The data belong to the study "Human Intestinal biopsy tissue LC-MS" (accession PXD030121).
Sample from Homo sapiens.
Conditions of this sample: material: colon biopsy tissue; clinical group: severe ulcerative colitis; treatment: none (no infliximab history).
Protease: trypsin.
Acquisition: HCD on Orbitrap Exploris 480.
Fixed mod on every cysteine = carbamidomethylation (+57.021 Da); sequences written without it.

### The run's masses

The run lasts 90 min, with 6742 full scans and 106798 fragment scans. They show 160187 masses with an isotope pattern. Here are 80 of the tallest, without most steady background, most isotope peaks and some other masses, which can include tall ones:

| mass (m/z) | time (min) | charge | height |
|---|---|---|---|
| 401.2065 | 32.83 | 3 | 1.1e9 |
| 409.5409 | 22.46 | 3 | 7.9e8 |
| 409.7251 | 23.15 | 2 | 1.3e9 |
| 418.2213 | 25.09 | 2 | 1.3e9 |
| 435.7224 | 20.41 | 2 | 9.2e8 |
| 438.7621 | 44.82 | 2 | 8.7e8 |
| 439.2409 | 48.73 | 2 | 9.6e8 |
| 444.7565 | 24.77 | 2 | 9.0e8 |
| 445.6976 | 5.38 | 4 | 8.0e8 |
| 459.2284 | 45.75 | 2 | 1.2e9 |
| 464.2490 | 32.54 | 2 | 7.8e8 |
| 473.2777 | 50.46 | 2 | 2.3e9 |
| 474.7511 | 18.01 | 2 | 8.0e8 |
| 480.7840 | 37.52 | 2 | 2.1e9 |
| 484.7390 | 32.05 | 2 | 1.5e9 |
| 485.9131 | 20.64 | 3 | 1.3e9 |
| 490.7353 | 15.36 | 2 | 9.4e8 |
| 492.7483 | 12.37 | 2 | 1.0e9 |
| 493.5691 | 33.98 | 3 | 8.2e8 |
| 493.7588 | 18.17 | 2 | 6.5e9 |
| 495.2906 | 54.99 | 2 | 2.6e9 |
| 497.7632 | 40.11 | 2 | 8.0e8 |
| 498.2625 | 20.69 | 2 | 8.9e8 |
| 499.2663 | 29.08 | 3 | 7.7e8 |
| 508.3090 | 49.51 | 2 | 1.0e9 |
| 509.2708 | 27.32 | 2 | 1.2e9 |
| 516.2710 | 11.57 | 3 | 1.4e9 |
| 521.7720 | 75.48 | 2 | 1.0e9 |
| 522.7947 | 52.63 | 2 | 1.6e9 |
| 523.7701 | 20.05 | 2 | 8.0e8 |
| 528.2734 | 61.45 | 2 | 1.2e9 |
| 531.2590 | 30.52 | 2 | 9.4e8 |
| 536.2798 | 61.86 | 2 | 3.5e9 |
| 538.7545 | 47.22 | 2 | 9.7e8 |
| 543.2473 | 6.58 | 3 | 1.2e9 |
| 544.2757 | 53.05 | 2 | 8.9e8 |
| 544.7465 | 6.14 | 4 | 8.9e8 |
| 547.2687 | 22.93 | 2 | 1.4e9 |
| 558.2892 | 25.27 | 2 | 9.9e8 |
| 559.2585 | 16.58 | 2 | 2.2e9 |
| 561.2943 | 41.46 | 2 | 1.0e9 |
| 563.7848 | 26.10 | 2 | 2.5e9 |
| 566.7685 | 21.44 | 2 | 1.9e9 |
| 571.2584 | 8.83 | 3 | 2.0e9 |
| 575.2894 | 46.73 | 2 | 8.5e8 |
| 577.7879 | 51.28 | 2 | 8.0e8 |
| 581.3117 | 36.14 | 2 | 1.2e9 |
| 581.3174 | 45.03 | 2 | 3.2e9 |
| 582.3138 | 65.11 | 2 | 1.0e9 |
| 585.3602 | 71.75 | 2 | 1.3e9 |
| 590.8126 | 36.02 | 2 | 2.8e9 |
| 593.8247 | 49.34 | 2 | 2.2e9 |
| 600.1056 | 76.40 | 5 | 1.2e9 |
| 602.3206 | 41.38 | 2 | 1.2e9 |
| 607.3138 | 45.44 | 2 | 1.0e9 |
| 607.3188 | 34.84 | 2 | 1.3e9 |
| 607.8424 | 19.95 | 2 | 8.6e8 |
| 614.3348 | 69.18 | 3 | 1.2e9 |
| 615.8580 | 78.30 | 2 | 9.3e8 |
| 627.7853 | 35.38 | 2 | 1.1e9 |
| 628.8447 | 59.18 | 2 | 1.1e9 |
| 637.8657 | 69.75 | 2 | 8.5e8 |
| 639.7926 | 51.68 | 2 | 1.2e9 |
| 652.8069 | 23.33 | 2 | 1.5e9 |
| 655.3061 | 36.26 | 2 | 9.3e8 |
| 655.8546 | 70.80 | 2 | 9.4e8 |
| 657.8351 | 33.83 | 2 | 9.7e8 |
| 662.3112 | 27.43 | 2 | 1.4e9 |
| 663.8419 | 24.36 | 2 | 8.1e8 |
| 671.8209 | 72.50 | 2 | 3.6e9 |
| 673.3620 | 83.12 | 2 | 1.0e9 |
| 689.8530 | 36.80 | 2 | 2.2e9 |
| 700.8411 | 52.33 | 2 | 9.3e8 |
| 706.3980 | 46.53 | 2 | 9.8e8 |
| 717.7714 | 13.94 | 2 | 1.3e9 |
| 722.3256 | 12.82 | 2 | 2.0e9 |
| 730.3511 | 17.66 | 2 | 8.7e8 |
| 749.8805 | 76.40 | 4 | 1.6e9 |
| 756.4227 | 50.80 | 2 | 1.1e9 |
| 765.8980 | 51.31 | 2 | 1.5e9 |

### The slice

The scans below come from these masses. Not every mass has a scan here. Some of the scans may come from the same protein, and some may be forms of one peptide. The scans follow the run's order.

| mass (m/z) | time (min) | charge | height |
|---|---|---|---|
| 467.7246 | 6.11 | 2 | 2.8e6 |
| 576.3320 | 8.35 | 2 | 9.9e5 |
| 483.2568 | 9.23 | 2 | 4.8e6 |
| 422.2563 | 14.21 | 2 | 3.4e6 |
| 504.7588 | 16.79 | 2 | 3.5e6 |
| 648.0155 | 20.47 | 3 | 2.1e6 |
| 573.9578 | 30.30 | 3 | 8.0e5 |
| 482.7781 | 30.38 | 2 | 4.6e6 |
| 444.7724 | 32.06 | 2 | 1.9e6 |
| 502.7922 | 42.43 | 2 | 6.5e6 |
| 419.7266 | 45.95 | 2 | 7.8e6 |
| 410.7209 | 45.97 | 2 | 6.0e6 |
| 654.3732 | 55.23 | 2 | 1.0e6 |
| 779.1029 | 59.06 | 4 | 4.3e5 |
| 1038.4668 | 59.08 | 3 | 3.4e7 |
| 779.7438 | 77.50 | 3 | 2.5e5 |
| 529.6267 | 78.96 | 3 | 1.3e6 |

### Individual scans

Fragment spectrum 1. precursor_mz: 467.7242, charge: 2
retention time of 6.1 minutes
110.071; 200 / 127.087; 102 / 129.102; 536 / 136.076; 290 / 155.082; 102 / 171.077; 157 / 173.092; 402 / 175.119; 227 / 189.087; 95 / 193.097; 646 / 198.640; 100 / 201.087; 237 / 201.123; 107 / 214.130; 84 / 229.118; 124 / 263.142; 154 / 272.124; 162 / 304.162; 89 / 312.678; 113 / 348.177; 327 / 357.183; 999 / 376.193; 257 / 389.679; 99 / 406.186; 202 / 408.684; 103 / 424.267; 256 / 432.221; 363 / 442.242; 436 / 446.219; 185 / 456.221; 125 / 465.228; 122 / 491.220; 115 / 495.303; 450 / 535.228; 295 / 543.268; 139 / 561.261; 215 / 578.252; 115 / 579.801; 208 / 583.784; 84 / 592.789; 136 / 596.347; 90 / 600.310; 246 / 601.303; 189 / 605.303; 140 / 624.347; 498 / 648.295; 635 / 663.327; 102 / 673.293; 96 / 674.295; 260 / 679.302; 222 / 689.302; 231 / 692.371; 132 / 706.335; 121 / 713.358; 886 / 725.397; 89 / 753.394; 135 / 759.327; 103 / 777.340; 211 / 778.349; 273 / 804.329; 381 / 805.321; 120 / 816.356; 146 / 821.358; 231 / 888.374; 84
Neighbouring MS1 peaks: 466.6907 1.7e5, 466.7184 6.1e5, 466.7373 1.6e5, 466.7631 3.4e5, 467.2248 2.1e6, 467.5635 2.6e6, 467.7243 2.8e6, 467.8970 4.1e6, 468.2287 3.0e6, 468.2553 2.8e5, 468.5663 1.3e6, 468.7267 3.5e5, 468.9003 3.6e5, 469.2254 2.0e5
Candidates, best first:
1. IDK(carb)EACR	40%
Identified fragments: y1 at 175.12, y3 at 406.19, y4 at 535.23, y5 at 706.34, y6 at 821.36, b2 at 229.12, y5-NH3 at 689.30, y6-NH3 at 804.33, a2 at 201.12

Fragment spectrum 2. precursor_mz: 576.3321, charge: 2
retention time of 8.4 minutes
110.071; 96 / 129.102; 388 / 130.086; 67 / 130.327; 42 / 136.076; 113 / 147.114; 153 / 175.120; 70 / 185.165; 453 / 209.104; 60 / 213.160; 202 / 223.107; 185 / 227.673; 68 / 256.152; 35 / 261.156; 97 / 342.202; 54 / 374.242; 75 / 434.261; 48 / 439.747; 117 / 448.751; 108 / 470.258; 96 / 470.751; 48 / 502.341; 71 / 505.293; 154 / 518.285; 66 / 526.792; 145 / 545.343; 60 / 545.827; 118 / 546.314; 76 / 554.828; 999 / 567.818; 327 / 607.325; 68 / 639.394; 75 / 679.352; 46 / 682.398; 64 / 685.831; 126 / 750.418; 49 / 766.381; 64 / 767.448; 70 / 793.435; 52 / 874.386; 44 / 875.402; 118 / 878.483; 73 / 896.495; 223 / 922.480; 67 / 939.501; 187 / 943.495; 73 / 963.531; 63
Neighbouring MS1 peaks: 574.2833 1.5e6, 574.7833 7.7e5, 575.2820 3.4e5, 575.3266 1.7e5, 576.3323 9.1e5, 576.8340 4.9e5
Candidates, best first:
1. VLEQHK(carb)LNK	80%
Identified fragments: y1 at 147.11, y2 at 261.16, y3 at 374.24, y4 at 545.34, y5 at 682.40, y7 at 939.50, y8²⁺ at 526.79, b2 at 213.16, b3 at 342.20, b4 at 470.26, b5 at 607.33, y1-H2O at 129.10, y1-NH3 at 130.09, y6-NH3 at 793.44, y7-NH3 at 922.48, y8-NH3²⁺ at 518.29, a2 at 185.17, p-NH3²⁺ at 567.82, immonium H at 110.07

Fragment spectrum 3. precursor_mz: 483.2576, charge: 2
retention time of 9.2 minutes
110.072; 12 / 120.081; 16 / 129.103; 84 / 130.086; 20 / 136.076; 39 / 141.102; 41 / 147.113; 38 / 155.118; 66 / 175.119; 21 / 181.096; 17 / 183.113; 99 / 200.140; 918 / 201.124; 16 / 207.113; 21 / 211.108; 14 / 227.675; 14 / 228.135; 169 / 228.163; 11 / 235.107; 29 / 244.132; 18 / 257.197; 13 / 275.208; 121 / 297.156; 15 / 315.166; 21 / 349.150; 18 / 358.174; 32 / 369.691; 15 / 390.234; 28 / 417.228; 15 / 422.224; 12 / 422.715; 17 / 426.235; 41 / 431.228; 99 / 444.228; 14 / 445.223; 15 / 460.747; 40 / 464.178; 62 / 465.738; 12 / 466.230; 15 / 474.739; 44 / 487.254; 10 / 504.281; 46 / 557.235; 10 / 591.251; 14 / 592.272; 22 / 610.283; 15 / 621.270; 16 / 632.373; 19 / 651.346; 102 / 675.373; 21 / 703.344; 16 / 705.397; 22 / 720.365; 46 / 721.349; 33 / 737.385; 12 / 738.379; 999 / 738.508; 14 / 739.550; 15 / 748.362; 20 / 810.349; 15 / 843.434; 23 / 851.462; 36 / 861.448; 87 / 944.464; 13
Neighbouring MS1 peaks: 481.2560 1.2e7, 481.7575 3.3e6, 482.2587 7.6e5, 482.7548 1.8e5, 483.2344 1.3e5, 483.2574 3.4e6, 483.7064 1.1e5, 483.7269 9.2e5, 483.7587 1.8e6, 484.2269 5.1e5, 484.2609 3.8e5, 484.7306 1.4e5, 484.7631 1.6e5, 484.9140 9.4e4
Candidates, best first:
1. NISFNDKK	99%
Identified fragments: y1 at 147.11, y2 at 275.21, y3 at 390.23, y4 at 504.28, y5 at 651.35, y6 at 738.38, y6²⁺ at 369.69, y7 at 851.46, y7²⁺ at 426.24, b2 at 228.14, b3 at 315.17, y1-H2O at 129.10, y1-NH3 at 130.09, y2-H2O at 257.20, y4-NH3 at 487.25, y4-NH3²⁺ at 244.13, y6-H2O at 720.37, y6-NH3 at 721.35, y7-H2O²⁺ at 417.23, b2-NH3 at 211.11, b3-H2O at 297.16, b4-H2O at 444.23, a2 at 200.14, p-NH3²⁺ at 474.74, int(IS-H2O) at 183.11, int(IS) at 201.12, int(SF-CO) at 207.11, int(SF) at 235.11, int(SFN) at 349.15, int(NDK) at 358.17, int(SFND) at 464.18, immonium F at 120.08

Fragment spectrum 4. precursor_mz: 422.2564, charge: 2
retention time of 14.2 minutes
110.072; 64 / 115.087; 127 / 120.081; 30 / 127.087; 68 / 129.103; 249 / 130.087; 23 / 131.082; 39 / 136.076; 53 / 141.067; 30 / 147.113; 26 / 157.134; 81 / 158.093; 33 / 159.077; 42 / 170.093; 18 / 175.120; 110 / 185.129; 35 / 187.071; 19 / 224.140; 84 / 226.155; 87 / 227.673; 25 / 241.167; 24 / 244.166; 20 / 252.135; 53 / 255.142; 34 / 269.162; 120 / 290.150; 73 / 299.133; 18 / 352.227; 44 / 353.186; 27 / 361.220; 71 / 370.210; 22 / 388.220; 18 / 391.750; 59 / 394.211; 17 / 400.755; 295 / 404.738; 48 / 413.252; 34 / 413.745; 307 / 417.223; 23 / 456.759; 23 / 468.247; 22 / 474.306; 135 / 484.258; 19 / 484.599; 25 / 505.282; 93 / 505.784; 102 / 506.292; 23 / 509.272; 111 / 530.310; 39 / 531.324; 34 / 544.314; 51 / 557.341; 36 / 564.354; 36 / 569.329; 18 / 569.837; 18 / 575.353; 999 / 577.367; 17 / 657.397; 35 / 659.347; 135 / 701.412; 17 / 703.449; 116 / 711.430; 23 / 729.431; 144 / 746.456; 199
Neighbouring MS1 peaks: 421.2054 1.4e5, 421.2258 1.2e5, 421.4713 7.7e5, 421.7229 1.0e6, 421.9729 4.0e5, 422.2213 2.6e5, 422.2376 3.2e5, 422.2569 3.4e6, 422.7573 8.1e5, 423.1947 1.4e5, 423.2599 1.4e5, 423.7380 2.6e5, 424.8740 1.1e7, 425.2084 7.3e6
Candidates, best first:
1. PK(carb)TISVR	65%
2. (carb)-PKTISVR	20%
Identified fragments under the best match: y1 at 175.12, y3 at 361.22, y4 at 474.31, y5 at 575.35, y6 at 746.46, b2 at 269.16, b3 at 370.21, y1-NH3 at 158.09, y5-H2O at 557.34, y6-NH3 at 729.43, b2-NH3 at 252.14, b3-NH3 at 353.19, a2 at 241.17, p-H2O²⁺ at 413.25, p-NH3²⁺ at 413.75

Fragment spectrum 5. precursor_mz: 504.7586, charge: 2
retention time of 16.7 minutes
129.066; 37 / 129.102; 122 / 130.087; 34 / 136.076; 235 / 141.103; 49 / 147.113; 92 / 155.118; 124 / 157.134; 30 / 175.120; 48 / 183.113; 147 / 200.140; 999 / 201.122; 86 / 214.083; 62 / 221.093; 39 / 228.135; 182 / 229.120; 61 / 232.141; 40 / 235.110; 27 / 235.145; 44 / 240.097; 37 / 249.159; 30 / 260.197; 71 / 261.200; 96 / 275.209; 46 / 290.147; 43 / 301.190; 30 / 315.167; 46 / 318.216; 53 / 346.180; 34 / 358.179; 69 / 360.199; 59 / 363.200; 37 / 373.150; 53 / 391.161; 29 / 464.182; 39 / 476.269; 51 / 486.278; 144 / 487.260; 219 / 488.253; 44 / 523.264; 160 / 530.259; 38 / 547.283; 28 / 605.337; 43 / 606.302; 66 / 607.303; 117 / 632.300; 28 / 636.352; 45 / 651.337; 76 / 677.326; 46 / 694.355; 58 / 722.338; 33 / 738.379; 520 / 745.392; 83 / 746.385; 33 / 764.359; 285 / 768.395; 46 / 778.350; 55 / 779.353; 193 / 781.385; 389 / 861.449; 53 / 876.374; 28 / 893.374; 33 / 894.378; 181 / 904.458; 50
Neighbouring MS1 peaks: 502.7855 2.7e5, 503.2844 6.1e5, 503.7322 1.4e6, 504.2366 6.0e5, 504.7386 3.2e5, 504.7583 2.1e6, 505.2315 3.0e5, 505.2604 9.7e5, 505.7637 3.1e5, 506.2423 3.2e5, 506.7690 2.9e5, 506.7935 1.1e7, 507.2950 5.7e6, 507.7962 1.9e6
Relative to scan 3, the neutral mass is about 43.00 Da heavier. Recurring here: that scan's b2, b3 and y1. Moved by the same mass: scan 3's y2 to 318.22, y4 to 547.28, y5 to 694.36, y6 to 781.39.
Candidates, best first:
1. NISFNDK(carb)K	90%
Identified fragments: y1 at 147.11, y2 at 318.22, y4 at 547.28, y5 at 694.36, y6 at 781.39, b2 at 228.14, b3 at 315.17, y1-H2O at 129.10, y1-NH3 at 130.09, y2-NH3 at 301.19, y4-NH3 at 530.26, y5-NH3 at 677.33, y6-NH3 at 764.36, a2 at 200.14, int(SFND) at 464.18

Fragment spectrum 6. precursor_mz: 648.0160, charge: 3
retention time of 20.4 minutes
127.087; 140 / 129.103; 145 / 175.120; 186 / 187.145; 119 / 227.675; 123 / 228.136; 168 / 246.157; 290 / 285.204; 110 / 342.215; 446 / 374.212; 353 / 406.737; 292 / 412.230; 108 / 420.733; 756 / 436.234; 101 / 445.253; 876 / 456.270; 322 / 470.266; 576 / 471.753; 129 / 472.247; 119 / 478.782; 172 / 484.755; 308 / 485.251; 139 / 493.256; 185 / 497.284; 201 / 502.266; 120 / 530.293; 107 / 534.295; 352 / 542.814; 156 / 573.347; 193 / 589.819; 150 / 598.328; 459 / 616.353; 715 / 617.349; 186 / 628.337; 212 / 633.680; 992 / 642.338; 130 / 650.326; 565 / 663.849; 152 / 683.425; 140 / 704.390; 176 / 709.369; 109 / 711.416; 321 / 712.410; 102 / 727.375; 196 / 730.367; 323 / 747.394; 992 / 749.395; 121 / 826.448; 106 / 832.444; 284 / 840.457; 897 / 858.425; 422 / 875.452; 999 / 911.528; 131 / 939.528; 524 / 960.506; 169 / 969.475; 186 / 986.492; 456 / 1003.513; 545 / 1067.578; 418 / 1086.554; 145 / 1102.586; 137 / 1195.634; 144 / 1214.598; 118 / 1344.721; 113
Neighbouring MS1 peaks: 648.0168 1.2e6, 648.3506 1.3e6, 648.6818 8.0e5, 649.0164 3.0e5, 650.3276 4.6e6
Candidates, best first:
1. RKPDTIEVQQMK(carb)AQAR	90%
Identified fragments: y1 at 175.12, y2 at 246.16, y3 at 374.21, y4 at 445.25, y5 at 616.35, y6 at 747.39, y7 at 875.45, y8 at 1003.51, y8²⁺ at 502.27, y9 at 1102.59, y11 at 1344.72, b2 at 285.20, b4 at 497.28, b5 at 598.33, b6 at 711.42, b7 at 840.46, b7²⁺ at 420.73, b8 at 939.53, b8²⁺ at 470.27, b9 at 1067.58, b9²⁺ at 534.30, b10 at 1195.63, b11²⁺ at 663.85, b12²⁺ at 749.40, y6-NH3 at 730.37, y7-NH3 at 858.43, y8-NH3 at 986.49, y10-NH3 at 1214.60, b10-NH3²⁺ at 589.82, a6 at 683.43, a8 at 911.53, p-NH3³⁺ at 642.34, int(VQ) at 228.14

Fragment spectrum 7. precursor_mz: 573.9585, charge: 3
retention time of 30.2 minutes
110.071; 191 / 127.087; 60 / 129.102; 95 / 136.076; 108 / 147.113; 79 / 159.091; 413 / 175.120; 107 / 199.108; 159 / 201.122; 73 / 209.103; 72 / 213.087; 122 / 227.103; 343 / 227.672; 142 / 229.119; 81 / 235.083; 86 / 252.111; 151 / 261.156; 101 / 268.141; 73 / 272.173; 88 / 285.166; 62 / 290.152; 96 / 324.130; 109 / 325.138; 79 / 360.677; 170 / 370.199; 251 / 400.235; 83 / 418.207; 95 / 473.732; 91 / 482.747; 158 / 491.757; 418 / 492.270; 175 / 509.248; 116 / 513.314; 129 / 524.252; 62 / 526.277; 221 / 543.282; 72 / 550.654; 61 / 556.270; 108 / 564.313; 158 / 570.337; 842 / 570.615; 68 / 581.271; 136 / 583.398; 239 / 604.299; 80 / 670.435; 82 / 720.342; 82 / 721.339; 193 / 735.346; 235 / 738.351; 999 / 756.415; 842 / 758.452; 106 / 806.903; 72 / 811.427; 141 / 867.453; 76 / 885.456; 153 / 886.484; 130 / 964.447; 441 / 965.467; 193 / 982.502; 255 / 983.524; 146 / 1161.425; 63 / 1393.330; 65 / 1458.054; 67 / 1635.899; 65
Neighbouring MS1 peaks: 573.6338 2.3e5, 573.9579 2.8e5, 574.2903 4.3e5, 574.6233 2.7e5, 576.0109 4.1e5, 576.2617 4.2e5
Candidates, best first:
1. QRPGSPDPEWGLQPR	99%
Identified fragments: y1 at 175.12, y2 at 272.17, y3 at 400.24, y4 at 513.31, y5 at 570.34, y6 at 756.42, y7 at 885.46, y8 at 982.50, y8²⁺ at 491.76, b2 at 285.17, b5 at 526.28, b7 at 738.35, b8²⁺ at 418.21, b9 at 964.45, y6-NH3²⁺ at 370.20, y7-H2O at 867.45, y8-NH3 at 965.47, y8-H2O²⁺ at 482.75, b2-NH3 at 268.14, b5-NH3 at 509.25, b7-H2O at 720.34, b7-NH3 at 721.34, b7-H2O²⁺ at 360.68, int(PE-CO) at 199.11, int(PD) at 213.09, int(PE) at 227.10, immonium W at 159.09

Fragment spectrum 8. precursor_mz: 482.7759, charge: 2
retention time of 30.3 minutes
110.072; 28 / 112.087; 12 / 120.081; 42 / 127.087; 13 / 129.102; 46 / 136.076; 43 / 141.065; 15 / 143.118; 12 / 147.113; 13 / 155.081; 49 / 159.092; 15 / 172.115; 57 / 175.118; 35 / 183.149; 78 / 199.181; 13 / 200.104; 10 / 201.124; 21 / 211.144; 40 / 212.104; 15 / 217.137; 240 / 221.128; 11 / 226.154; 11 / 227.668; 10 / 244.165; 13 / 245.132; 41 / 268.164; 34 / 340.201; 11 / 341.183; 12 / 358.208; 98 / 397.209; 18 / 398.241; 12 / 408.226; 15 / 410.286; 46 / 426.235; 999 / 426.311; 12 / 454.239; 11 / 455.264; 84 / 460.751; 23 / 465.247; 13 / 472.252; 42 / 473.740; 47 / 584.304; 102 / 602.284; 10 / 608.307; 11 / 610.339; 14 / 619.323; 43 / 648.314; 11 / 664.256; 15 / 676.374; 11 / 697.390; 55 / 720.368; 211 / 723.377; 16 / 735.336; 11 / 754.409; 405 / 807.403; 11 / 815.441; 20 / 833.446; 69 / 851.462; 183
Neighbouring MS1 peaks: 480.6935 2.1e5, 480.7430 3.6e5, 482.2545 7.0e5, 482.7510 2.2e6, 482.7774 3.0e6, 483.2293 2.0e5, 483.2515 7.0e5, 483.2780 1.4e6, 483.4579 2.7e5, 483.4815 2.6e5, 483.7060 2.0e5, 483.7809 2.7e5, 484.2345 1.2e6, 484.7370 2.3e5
Candidates, best first:
1. LPGLEGPGPK	99%
Identified fragments: y1 at 147.11, y2 at 244.17, y4 at 398.24, y5 at 455.26, y6 at 584.30, y7 at 697.39, y8 at 754.41, y9 at 851.46, y9²⁺ at 426.24, b2 at 211.14, b3 at 268.16, y1-H2O at 129.10, y2-H2O at 226.15, y9-H2O at 833.45, a2 at 183.15, int(PG-CO) at 127.09, int(PG) at 155.08, int(GPG) at 212.10, int(PGLE) at 397.21

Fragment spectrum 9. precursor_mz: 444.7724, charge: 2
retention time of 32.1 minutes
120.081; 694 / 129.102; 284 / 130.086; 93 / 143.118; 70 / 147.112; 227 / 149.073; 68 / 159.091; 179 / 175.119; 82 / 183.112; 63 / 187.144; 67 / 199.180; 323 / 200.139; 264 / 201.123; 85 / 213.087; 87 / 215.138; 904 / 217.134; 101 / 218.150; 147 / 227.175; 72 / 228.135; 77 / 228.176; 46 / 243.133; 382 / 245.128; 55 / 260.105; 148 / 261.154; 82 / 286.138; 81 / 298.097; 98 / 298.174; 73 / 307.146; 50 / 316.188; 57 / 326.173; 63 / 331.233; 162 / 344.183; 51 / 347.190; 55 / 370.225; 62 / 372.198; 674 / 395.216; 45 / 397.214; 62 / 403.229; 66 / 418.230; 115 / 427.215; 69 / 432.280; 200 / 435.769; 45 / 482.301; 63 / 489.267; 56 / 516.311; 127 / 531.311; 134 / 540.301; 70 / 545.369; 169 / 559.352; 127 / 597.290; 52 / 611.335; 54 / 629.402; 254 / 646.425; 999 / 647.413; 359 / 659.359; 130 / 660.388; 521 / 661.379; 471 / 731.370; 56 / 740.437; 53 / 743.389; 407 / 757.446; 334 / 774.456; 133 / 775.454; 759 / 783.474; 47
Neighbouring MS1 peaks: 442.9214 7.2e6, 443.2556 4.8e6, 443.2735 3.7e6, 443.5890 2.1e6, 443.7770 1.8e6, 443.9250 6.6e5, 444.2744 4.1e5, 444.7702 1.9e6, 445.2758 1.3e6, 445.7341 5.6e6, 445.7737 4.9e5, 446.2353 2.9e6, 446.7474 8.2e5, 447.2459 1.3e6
Candidates, best first:
1. IETLTLAK	99%
Identified fragments: y1 at 147.11, y2 at 218.15, y3 at 331.23, y4 at 432.28, y5 at 545.37, y7 at 775.45, b2 at 243.13, b3 at 344.18, y1-H2O at 129.10, y1-NH3 at 130.09, y2-H2O at 200.14, y2-NH3 at 201.12, y7-H2O at 757.45, b3-H2O at 326.17, b5-H2O at 540.30, a2 at 215.14, a3 at 316.19, p-H2O²⁺ at 435.77
Probable co-eluting peptide: FPDLAAEK (2+, m/z 445.73): b2 at 245.13, y3 at 347.19, y4 at 418.23, y5 at 531.31, y7 at 743.39

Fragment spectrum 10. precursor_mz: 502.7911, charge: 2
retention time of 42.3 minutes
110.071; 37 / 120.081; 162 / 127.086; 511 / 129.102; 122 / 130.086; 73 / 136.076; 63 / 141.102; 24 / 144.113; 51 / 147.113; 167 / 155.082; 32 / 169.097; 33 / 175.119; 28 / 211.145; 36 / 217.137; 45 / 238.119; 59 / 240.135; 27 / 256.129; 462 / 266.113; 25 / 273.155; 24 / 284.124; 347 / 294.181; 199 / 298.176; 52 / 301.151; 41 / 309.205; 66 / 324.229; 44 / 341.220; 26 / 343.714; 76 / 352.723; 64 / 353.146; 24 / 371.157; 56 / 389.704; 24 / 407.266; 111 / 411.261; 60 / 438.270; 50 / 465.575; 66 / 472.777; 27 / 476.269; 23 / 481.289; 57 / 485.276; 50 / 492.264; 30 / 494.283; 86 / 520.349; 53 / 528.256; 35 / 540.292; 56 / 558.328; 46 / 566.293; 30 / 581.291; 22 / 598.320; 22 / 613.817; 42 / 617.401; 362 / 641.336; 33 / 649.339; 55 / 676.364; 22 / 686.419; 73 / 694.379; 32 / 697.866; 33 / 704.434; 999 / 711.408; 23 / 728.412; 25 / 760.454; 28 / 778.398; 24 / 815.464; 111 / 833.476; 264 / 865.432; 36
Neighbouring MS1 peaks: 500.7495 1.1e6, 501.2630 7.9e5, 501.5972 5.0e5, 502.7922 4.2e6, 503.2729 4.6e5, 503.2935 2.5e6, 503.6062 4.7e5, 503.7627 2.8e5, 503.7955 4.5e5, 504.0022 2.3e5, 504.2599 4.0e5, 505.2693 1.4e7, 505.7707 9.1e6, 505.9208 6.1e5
Candidates, best first:
1. K(carb)ESPLLFK	75%
2. (carb)-KESPLLFK	10%
Identified fragments under the best match: y1 at 147.11, y2 at 294.18, y3 at 407.27, y4 at 520.35, y5 at 617.40, y5²⁺ at 309.21, y6 at 704.43, y6²⁺ at 352.72, y7 at 833.48, b2 at 301.15, b5 at 598.32, b6 at 711.41, y1-H2O at 129.10, y1-NH3 at 130.09, y6-H2O at 686.42, y6-H2O²⁺ at 343.71, y7-H2O at 815.46, b2-NH3 at 284.12, b3-NH3 at 371.16, b5-NH3 at 581.29, b6-NH3 at 694.38, a1 at 144.11, a2 at 273.16, p-NH3²⁺ at 494.28, int(PL) at 211.15, int(SPL) at 298.18, int(PLL) at 324.23, int(SPLL) at 411.26, immonium F at 120.08

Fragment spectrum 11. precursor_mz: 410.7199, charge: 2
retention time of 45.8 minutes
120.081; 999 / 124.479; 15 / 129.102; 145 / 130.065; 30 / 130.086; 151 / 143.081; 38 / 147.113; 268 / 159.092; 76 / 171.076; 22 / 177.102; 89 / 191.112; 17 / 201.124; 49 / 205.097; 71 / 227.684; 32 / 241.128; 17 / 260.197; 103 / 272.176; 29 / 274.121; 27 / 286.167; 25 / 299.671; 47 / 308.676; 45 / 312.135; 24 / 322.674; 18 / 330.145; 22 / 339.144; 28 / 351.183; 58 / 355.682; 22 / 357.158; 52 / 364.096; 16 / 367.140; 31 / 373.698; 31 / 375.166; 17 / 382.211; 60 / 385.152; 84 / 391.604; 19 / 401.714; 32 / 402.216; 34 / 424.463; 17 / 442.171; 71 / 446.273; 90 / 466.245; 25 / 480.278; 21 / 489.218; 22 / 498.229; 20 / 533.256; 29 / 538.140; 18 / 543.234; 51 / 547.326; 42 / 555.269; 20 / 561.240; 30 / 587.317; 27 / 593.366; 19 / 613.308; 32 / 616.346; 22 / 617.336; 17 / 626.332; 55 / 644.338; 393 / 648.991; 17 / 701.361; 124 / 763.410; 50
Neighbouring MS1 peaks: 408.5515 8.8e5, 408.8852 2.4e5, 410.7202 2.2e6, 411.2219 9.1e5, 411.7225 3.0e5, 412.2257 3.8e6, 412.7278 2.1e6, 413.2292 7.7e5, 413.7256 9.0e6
Candidates, best first:
1. GFS(-h2o)TWLK	85%
Identified fragments: y1 at 147.11, y2 at 260.20, y3 at 446.27, y4 at 547.33, y5 at 616.35, y5²⁺ at 308.68, y6 at 763.41, y6²⁺ at 382.21, b2 at 205.10, b3 at 274.12, b4 at 375.17, b5 at 561.24, y1-H2O at 129.10, y1-NH3 at 130.09, y5-H2O²⁺ at 299.67, y6-NH3²⁺ at 373.70, b4-H2O at 357.16, b5-H2O at 543.23, a2 at 177.10, p-H2O²⁺ at 401.71, int(S(-h2o)T-CO) at 143.08, int(S(-h2o)T) at 171.08, immonium F at 120.08, immonium W at 159.09

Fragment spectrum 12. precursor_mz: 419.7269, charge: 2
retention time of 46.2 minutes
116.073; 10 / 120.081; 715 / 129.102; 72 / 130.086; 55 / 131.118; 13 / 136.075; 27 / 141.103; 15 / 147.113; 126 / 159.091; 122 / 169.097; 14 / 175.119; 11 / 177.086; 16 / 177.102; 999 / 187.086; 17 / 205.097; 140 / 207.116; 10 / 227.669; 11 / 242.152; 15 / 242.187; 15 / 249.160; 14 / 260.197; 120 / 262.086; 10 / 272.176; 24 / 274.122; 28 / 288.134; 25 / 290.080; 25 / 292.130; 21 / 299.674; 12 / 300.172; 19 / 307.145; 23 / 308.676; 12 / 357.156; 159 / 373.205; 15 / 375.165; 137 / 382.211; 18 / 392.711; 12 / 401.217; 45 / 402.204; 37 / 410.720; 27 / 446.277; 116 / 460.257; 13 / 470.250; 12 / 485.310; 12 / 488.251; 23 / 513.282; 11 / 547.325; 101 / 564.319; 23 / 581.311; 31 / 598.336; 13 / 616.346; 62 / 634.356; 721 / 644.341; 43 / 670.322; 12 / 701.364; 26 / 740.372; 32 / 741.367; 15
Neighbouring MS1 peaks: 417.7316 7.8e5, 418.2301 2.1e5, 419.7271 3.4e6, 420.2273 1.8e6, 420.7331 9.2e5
Compared with scan 11, the neutral mass is about 18.01 Da heavier. The peaks in common include scan 11's b2, y1, y2, y3 and y4. Shifted by that mass: scan 11's b3 to 292.13, y5 to 634.36.
Candidates, best first:
1. GFSTWLK	99%
Identified fragments: y1 at 147.11, y2 at 260.20, y3 at 446.28, y4 at 547.33, y5 at 634.36, b2 at 205.10, b3 at 292.13, y1-H2O at 129.10, y1-NH3 at 130.09, y2-H2O at 242.19, y5-H2O at 616.35, y5-H2O²⁺ at 308.68, y6-H2O²⁺ at 382.21, b2-H2O at 187.09, b3-H2O at 274.12, b4-H2O at 375.17, a2 at 177.10, p-H2O²⁺ at 410.72, int(WL-CO) at 272.18, int(TW) at 288.13, int(WL) at 300.17, int(TWL) at 401.22, int(STWL) at 488.25, immonium F at 120.08, immonium W at 159.09

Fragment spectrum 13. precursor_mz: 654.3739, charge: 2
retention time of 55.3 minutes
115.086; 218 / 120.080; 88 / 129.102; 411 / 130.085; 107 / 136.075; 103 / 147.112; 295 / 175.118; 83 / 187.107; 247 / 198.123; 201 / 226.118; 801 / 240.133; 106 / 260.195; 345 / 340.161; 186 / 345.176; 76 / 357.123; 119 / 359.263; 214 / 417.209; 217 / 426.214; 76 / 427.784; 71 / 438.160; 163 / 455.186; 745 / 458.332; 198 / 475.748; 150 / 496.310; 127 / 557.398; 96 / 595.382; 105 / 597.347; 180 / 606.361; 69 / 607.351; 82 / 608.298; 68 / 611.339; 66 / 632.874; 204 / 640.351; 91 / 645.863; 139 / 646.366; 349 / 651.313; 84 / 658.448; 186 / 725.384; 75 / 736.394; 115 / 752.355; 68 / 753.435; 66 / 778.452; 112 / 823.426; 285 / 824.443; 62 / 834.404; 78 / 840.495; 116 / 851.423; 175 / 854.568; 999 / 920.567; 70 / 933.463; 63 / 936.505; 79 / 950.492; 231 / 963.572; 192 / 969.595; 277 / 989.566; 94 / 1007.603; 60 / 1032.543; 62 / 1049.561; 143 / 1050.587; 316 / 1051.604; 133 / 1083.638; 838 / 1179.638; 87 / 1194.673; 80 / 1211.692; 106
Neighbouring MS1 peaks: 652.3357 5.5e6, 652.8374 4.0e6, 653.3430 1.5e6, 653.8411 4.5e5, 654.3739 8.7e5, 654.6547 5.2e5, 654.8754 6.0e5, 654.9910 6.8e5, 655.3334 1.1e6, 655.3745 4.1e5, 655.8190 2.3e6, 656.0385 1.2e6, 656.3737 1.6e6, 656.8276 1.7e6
Candidates, best first:
1. KESPLLFK(carb)FR	40%
Identified fragments: y1 at 175.12, y4 at 640.35, y5 at 753.44, y7 at 963.57, y9 at 1179.64, b3 at 345.18, b2-H2O at 240.13, p-NH3²⁺ at 645.86, immonium F at 120.08

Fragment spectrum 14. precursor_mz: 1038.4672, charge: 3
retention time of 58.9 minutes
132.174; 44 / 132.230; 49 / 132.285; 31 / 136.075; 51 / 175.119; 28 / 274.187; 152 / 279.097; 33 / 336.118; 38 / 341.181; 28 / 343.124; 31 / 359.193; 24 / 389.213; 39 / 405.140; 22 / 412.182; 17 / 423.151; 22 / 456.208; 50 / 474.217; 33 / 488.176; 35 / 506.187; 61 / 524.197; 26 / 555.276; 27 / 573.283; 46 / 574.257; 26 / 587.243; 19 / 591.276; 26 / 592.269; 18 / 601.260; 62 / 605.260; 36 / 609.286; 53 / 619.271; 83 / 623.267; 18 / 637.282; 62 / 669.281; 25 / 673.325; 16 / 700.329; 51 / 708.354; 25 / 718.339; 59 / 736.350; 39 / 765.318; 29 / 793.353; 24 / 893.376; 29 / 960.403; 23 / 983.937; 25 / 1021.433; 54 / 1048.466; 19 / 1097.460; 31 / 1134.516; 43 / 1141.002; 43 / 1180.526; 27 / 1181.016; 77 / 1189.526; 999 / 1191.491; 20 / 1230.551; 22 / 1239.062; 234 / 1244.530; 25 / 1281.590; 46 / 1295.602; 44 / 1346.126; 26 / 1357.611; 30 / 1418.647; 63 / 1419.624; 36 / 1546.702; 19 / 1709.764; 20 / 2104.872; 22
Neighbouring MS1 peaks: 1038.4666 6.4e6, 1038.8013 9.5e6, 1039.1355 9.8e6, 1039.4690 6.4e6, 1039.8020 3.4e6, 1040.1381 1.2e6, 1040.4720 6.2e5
Candidates, best first:
1. YDGSTIVPGEQGAEYQHFIQQCTDDVR	99%
Identified fragments: y1 at 175.12, y2 at 274.19, y3 at 389.21, y6 at 765.32, y7 at 893.38, y8 at 1021.43, y9 at 1134.52, y10 at 1281.59, y11 at 1418.65, y12 at 1546.70, y13 at 1709.76, y16²⁺ at 983.94, y19²⁺ at 1141.00, y20²⁺ at 1189.53, y21²⁺ at 1239.06, y22²⁺ at 1295.60, y23²⁺ at 1346.13, b2 at 279.10, b3 at 336.12, b4 at 423.15, b5 at 524.20, b6 at 637.28, b7 at 736.35, y20-H2O²⁺ at 1180.53, y20-NH3²⁺ at 1181.02, y21-NH3²⁺ at 1230.55, b4-H2O at 405.14, b5-H2O at 506.19, b6-H2O at 619.27, b7-H2O at 718.34, a6 at 609.29, a7 at 708.35, int(GSTI) at 359.19, int(PGEQ) at 412.18, immonium Y at 136.08

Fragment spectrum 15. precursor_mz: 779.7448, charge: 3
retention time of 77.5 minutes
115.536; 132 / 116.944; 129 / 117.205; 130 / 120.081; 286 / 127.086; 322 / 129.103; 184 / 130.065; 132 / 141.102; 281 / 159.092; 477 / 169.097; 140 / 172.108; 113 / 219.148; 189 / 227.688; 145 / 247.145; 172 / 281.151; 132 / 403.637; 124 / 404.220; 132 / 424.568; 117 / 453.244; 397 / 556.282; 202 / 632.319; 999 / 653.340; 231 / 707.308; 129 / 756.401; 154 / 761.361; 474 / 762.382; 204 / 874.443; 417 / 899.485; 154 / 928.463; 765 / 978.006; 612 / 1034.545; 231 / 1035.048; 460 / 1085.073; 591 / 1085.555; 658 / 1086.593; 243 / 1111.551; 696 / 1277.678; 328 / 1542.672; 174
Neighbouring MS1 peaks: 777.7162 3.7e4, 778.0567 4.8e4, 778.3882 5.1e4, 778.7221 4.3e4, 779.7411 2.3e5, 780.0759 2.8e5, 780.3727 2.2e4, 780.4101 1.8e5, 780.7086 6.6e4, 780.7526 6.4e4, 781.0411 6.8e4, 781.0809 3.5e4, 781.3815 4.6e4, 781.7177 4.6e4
Candidates, best first:
1. APTLVWRPGGELWIEPMGTAR	90%
Identified fragments: y4 at 404.22, y6 at 632.32, y7 at 761.36, y8 at 874.44, y16²⁺ at 928.46, y17²⁺ at 978.01, y18²⁺ at 1034.55, y19²⁺ at 1085.07, b2 at 169.10, b12 at 1277.68, a2 at 141.10, immonium W at 159.09, y18²⁺ M+1 at 1035.05

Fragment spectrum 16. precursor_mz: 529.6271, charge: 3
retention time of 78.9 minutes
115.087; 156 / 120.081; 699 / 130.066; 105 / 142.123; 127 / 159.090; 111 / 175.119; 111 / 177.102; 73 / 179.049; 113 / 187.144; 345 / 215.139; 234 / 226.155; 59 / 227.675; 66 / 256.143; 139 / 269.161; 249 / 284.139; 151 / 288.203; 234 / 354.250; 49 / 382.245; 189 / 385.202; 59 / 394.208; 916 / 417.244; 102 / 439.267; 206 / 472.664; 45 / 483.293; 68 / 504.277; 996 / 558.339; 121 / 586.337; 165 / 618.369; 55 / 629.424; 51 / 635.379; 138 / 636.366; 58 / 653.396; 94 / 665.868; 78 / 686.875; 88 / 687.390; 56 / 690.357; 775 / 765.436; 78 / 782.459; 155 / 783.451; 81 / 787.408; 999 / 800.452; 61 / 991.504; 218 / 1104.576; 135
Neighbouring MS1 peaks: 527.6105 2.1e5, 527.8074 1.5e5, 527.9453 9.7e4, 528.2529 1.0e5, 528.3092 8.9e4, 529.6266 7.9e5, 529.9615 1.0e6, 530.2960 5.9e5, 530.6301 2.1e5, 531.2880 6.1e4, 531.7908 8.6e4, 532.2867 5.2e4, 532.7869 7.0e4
Candidates, best first:
1. LTPK(carb)IGFPWSEIR	90%
Identified fragments: y1 at 175.12, y2 at 288.20, y3 at 417.24, y4 at 504.28, y5 at 690.36, y6 at 787.41, y6²⁺ at 394.21, y8 at 991.50, y9 at 1104.58, y11²⁺ at 686.88, b2 at 215.14, b4 at 483.29, b6 at 653.40, y6-H2O²⁺ at 385.20, b6-H2O at 635.38, b6-NH3 at 636.37, b7-H2O at 782.46, a2 at 187.14, int(PW-CO) at 256.14, int(PK(carb)) at 269.16, int(PW) at 284.14, int(PK(carb)I) at 382.25, int(PK(carb)IG) at 439.27, int(PK(carb)IGF) at 586.34, immonium F at 120.08, immonium W at 159.09

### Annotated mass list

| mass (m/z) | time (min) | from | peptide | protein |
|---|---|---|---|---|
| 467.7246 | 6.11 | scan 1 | IDK(carb)EACR (only a guess) | COTL1, if the peptide is right |
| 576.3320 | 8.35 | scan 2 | VLEQHK(carb)LNK (uncertain) | MSN, if the peptide is right |
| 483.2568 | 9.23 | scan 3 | NISFNDKK | MSN (or a close relative) |
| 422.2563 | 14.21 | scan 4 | PK(carb)TISVR (site uncertain) | MSN |
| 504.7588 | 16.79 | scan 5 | NISFNDK(carb)K | MSN (or a close relative) |
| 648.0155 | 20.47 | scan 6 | RKPDTIEVQQMK(carb)AQAR | MSN (or a close relative) |
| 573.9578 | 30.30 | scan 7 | QRPGSPDPEWGLQPR | C16orf54 |
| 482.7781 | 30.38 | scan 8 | LPGLEGPGPK | BHLHA15 |
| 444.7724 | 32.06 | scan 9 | IETLTLAK | BHLHA15 |
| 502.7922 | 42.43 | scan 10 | K(carb)ESPLLFK (site uncertain) | MSN |
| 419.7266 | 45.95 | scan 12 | GFSTWLK | MSN |
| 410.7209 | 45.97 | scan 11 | GFS(-h2o)TWLK | MSN |
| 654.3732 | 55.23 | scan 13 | KESPLLFK(carb)FR (only a guess) | MSN, if the peptide is right |
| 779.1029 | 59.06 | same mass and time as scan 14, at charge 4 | YDGSTIVPGEQGAEYQHFIQQCTDDVR | COTL1 |
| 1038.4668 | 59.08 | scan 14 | YDGSTIVPGEQGAEYQHFIQQCTDDVR | COTL1 |
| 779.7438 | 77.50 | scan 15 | APTLVWRPGGELWIEPMGTAR | C16orf54 |
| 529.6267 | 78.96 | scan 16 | LTPK(carb)IGFPWSEIR | MSN (or a close relative) |

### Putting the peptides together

- Scans 3, 4, 5, 6, 10, 11, 12 and 16: 6 peptides of Moesin (MSN, P26038). These scans cover residues 2-8, 54-60, 72-79, 234-254 and 295-310 of its 577 residues. 3 of the peptides could also come from a close relative. Scans 2 and 13 may belong here too.
- Scans 7 and 15: 2 peptides of Transmembrane protein C16orf54 (C16orf54, Q6UWD8). These scans cover residues 69-89 and 190-204 of its 224 residues.
- Scans 8 and 9: 2 peptides of Class A basic helix-loop-helix protein 15 (BHLHA15, Q7RTS1). These scans cover residues 114-121 and 139-148 of its 189 residues.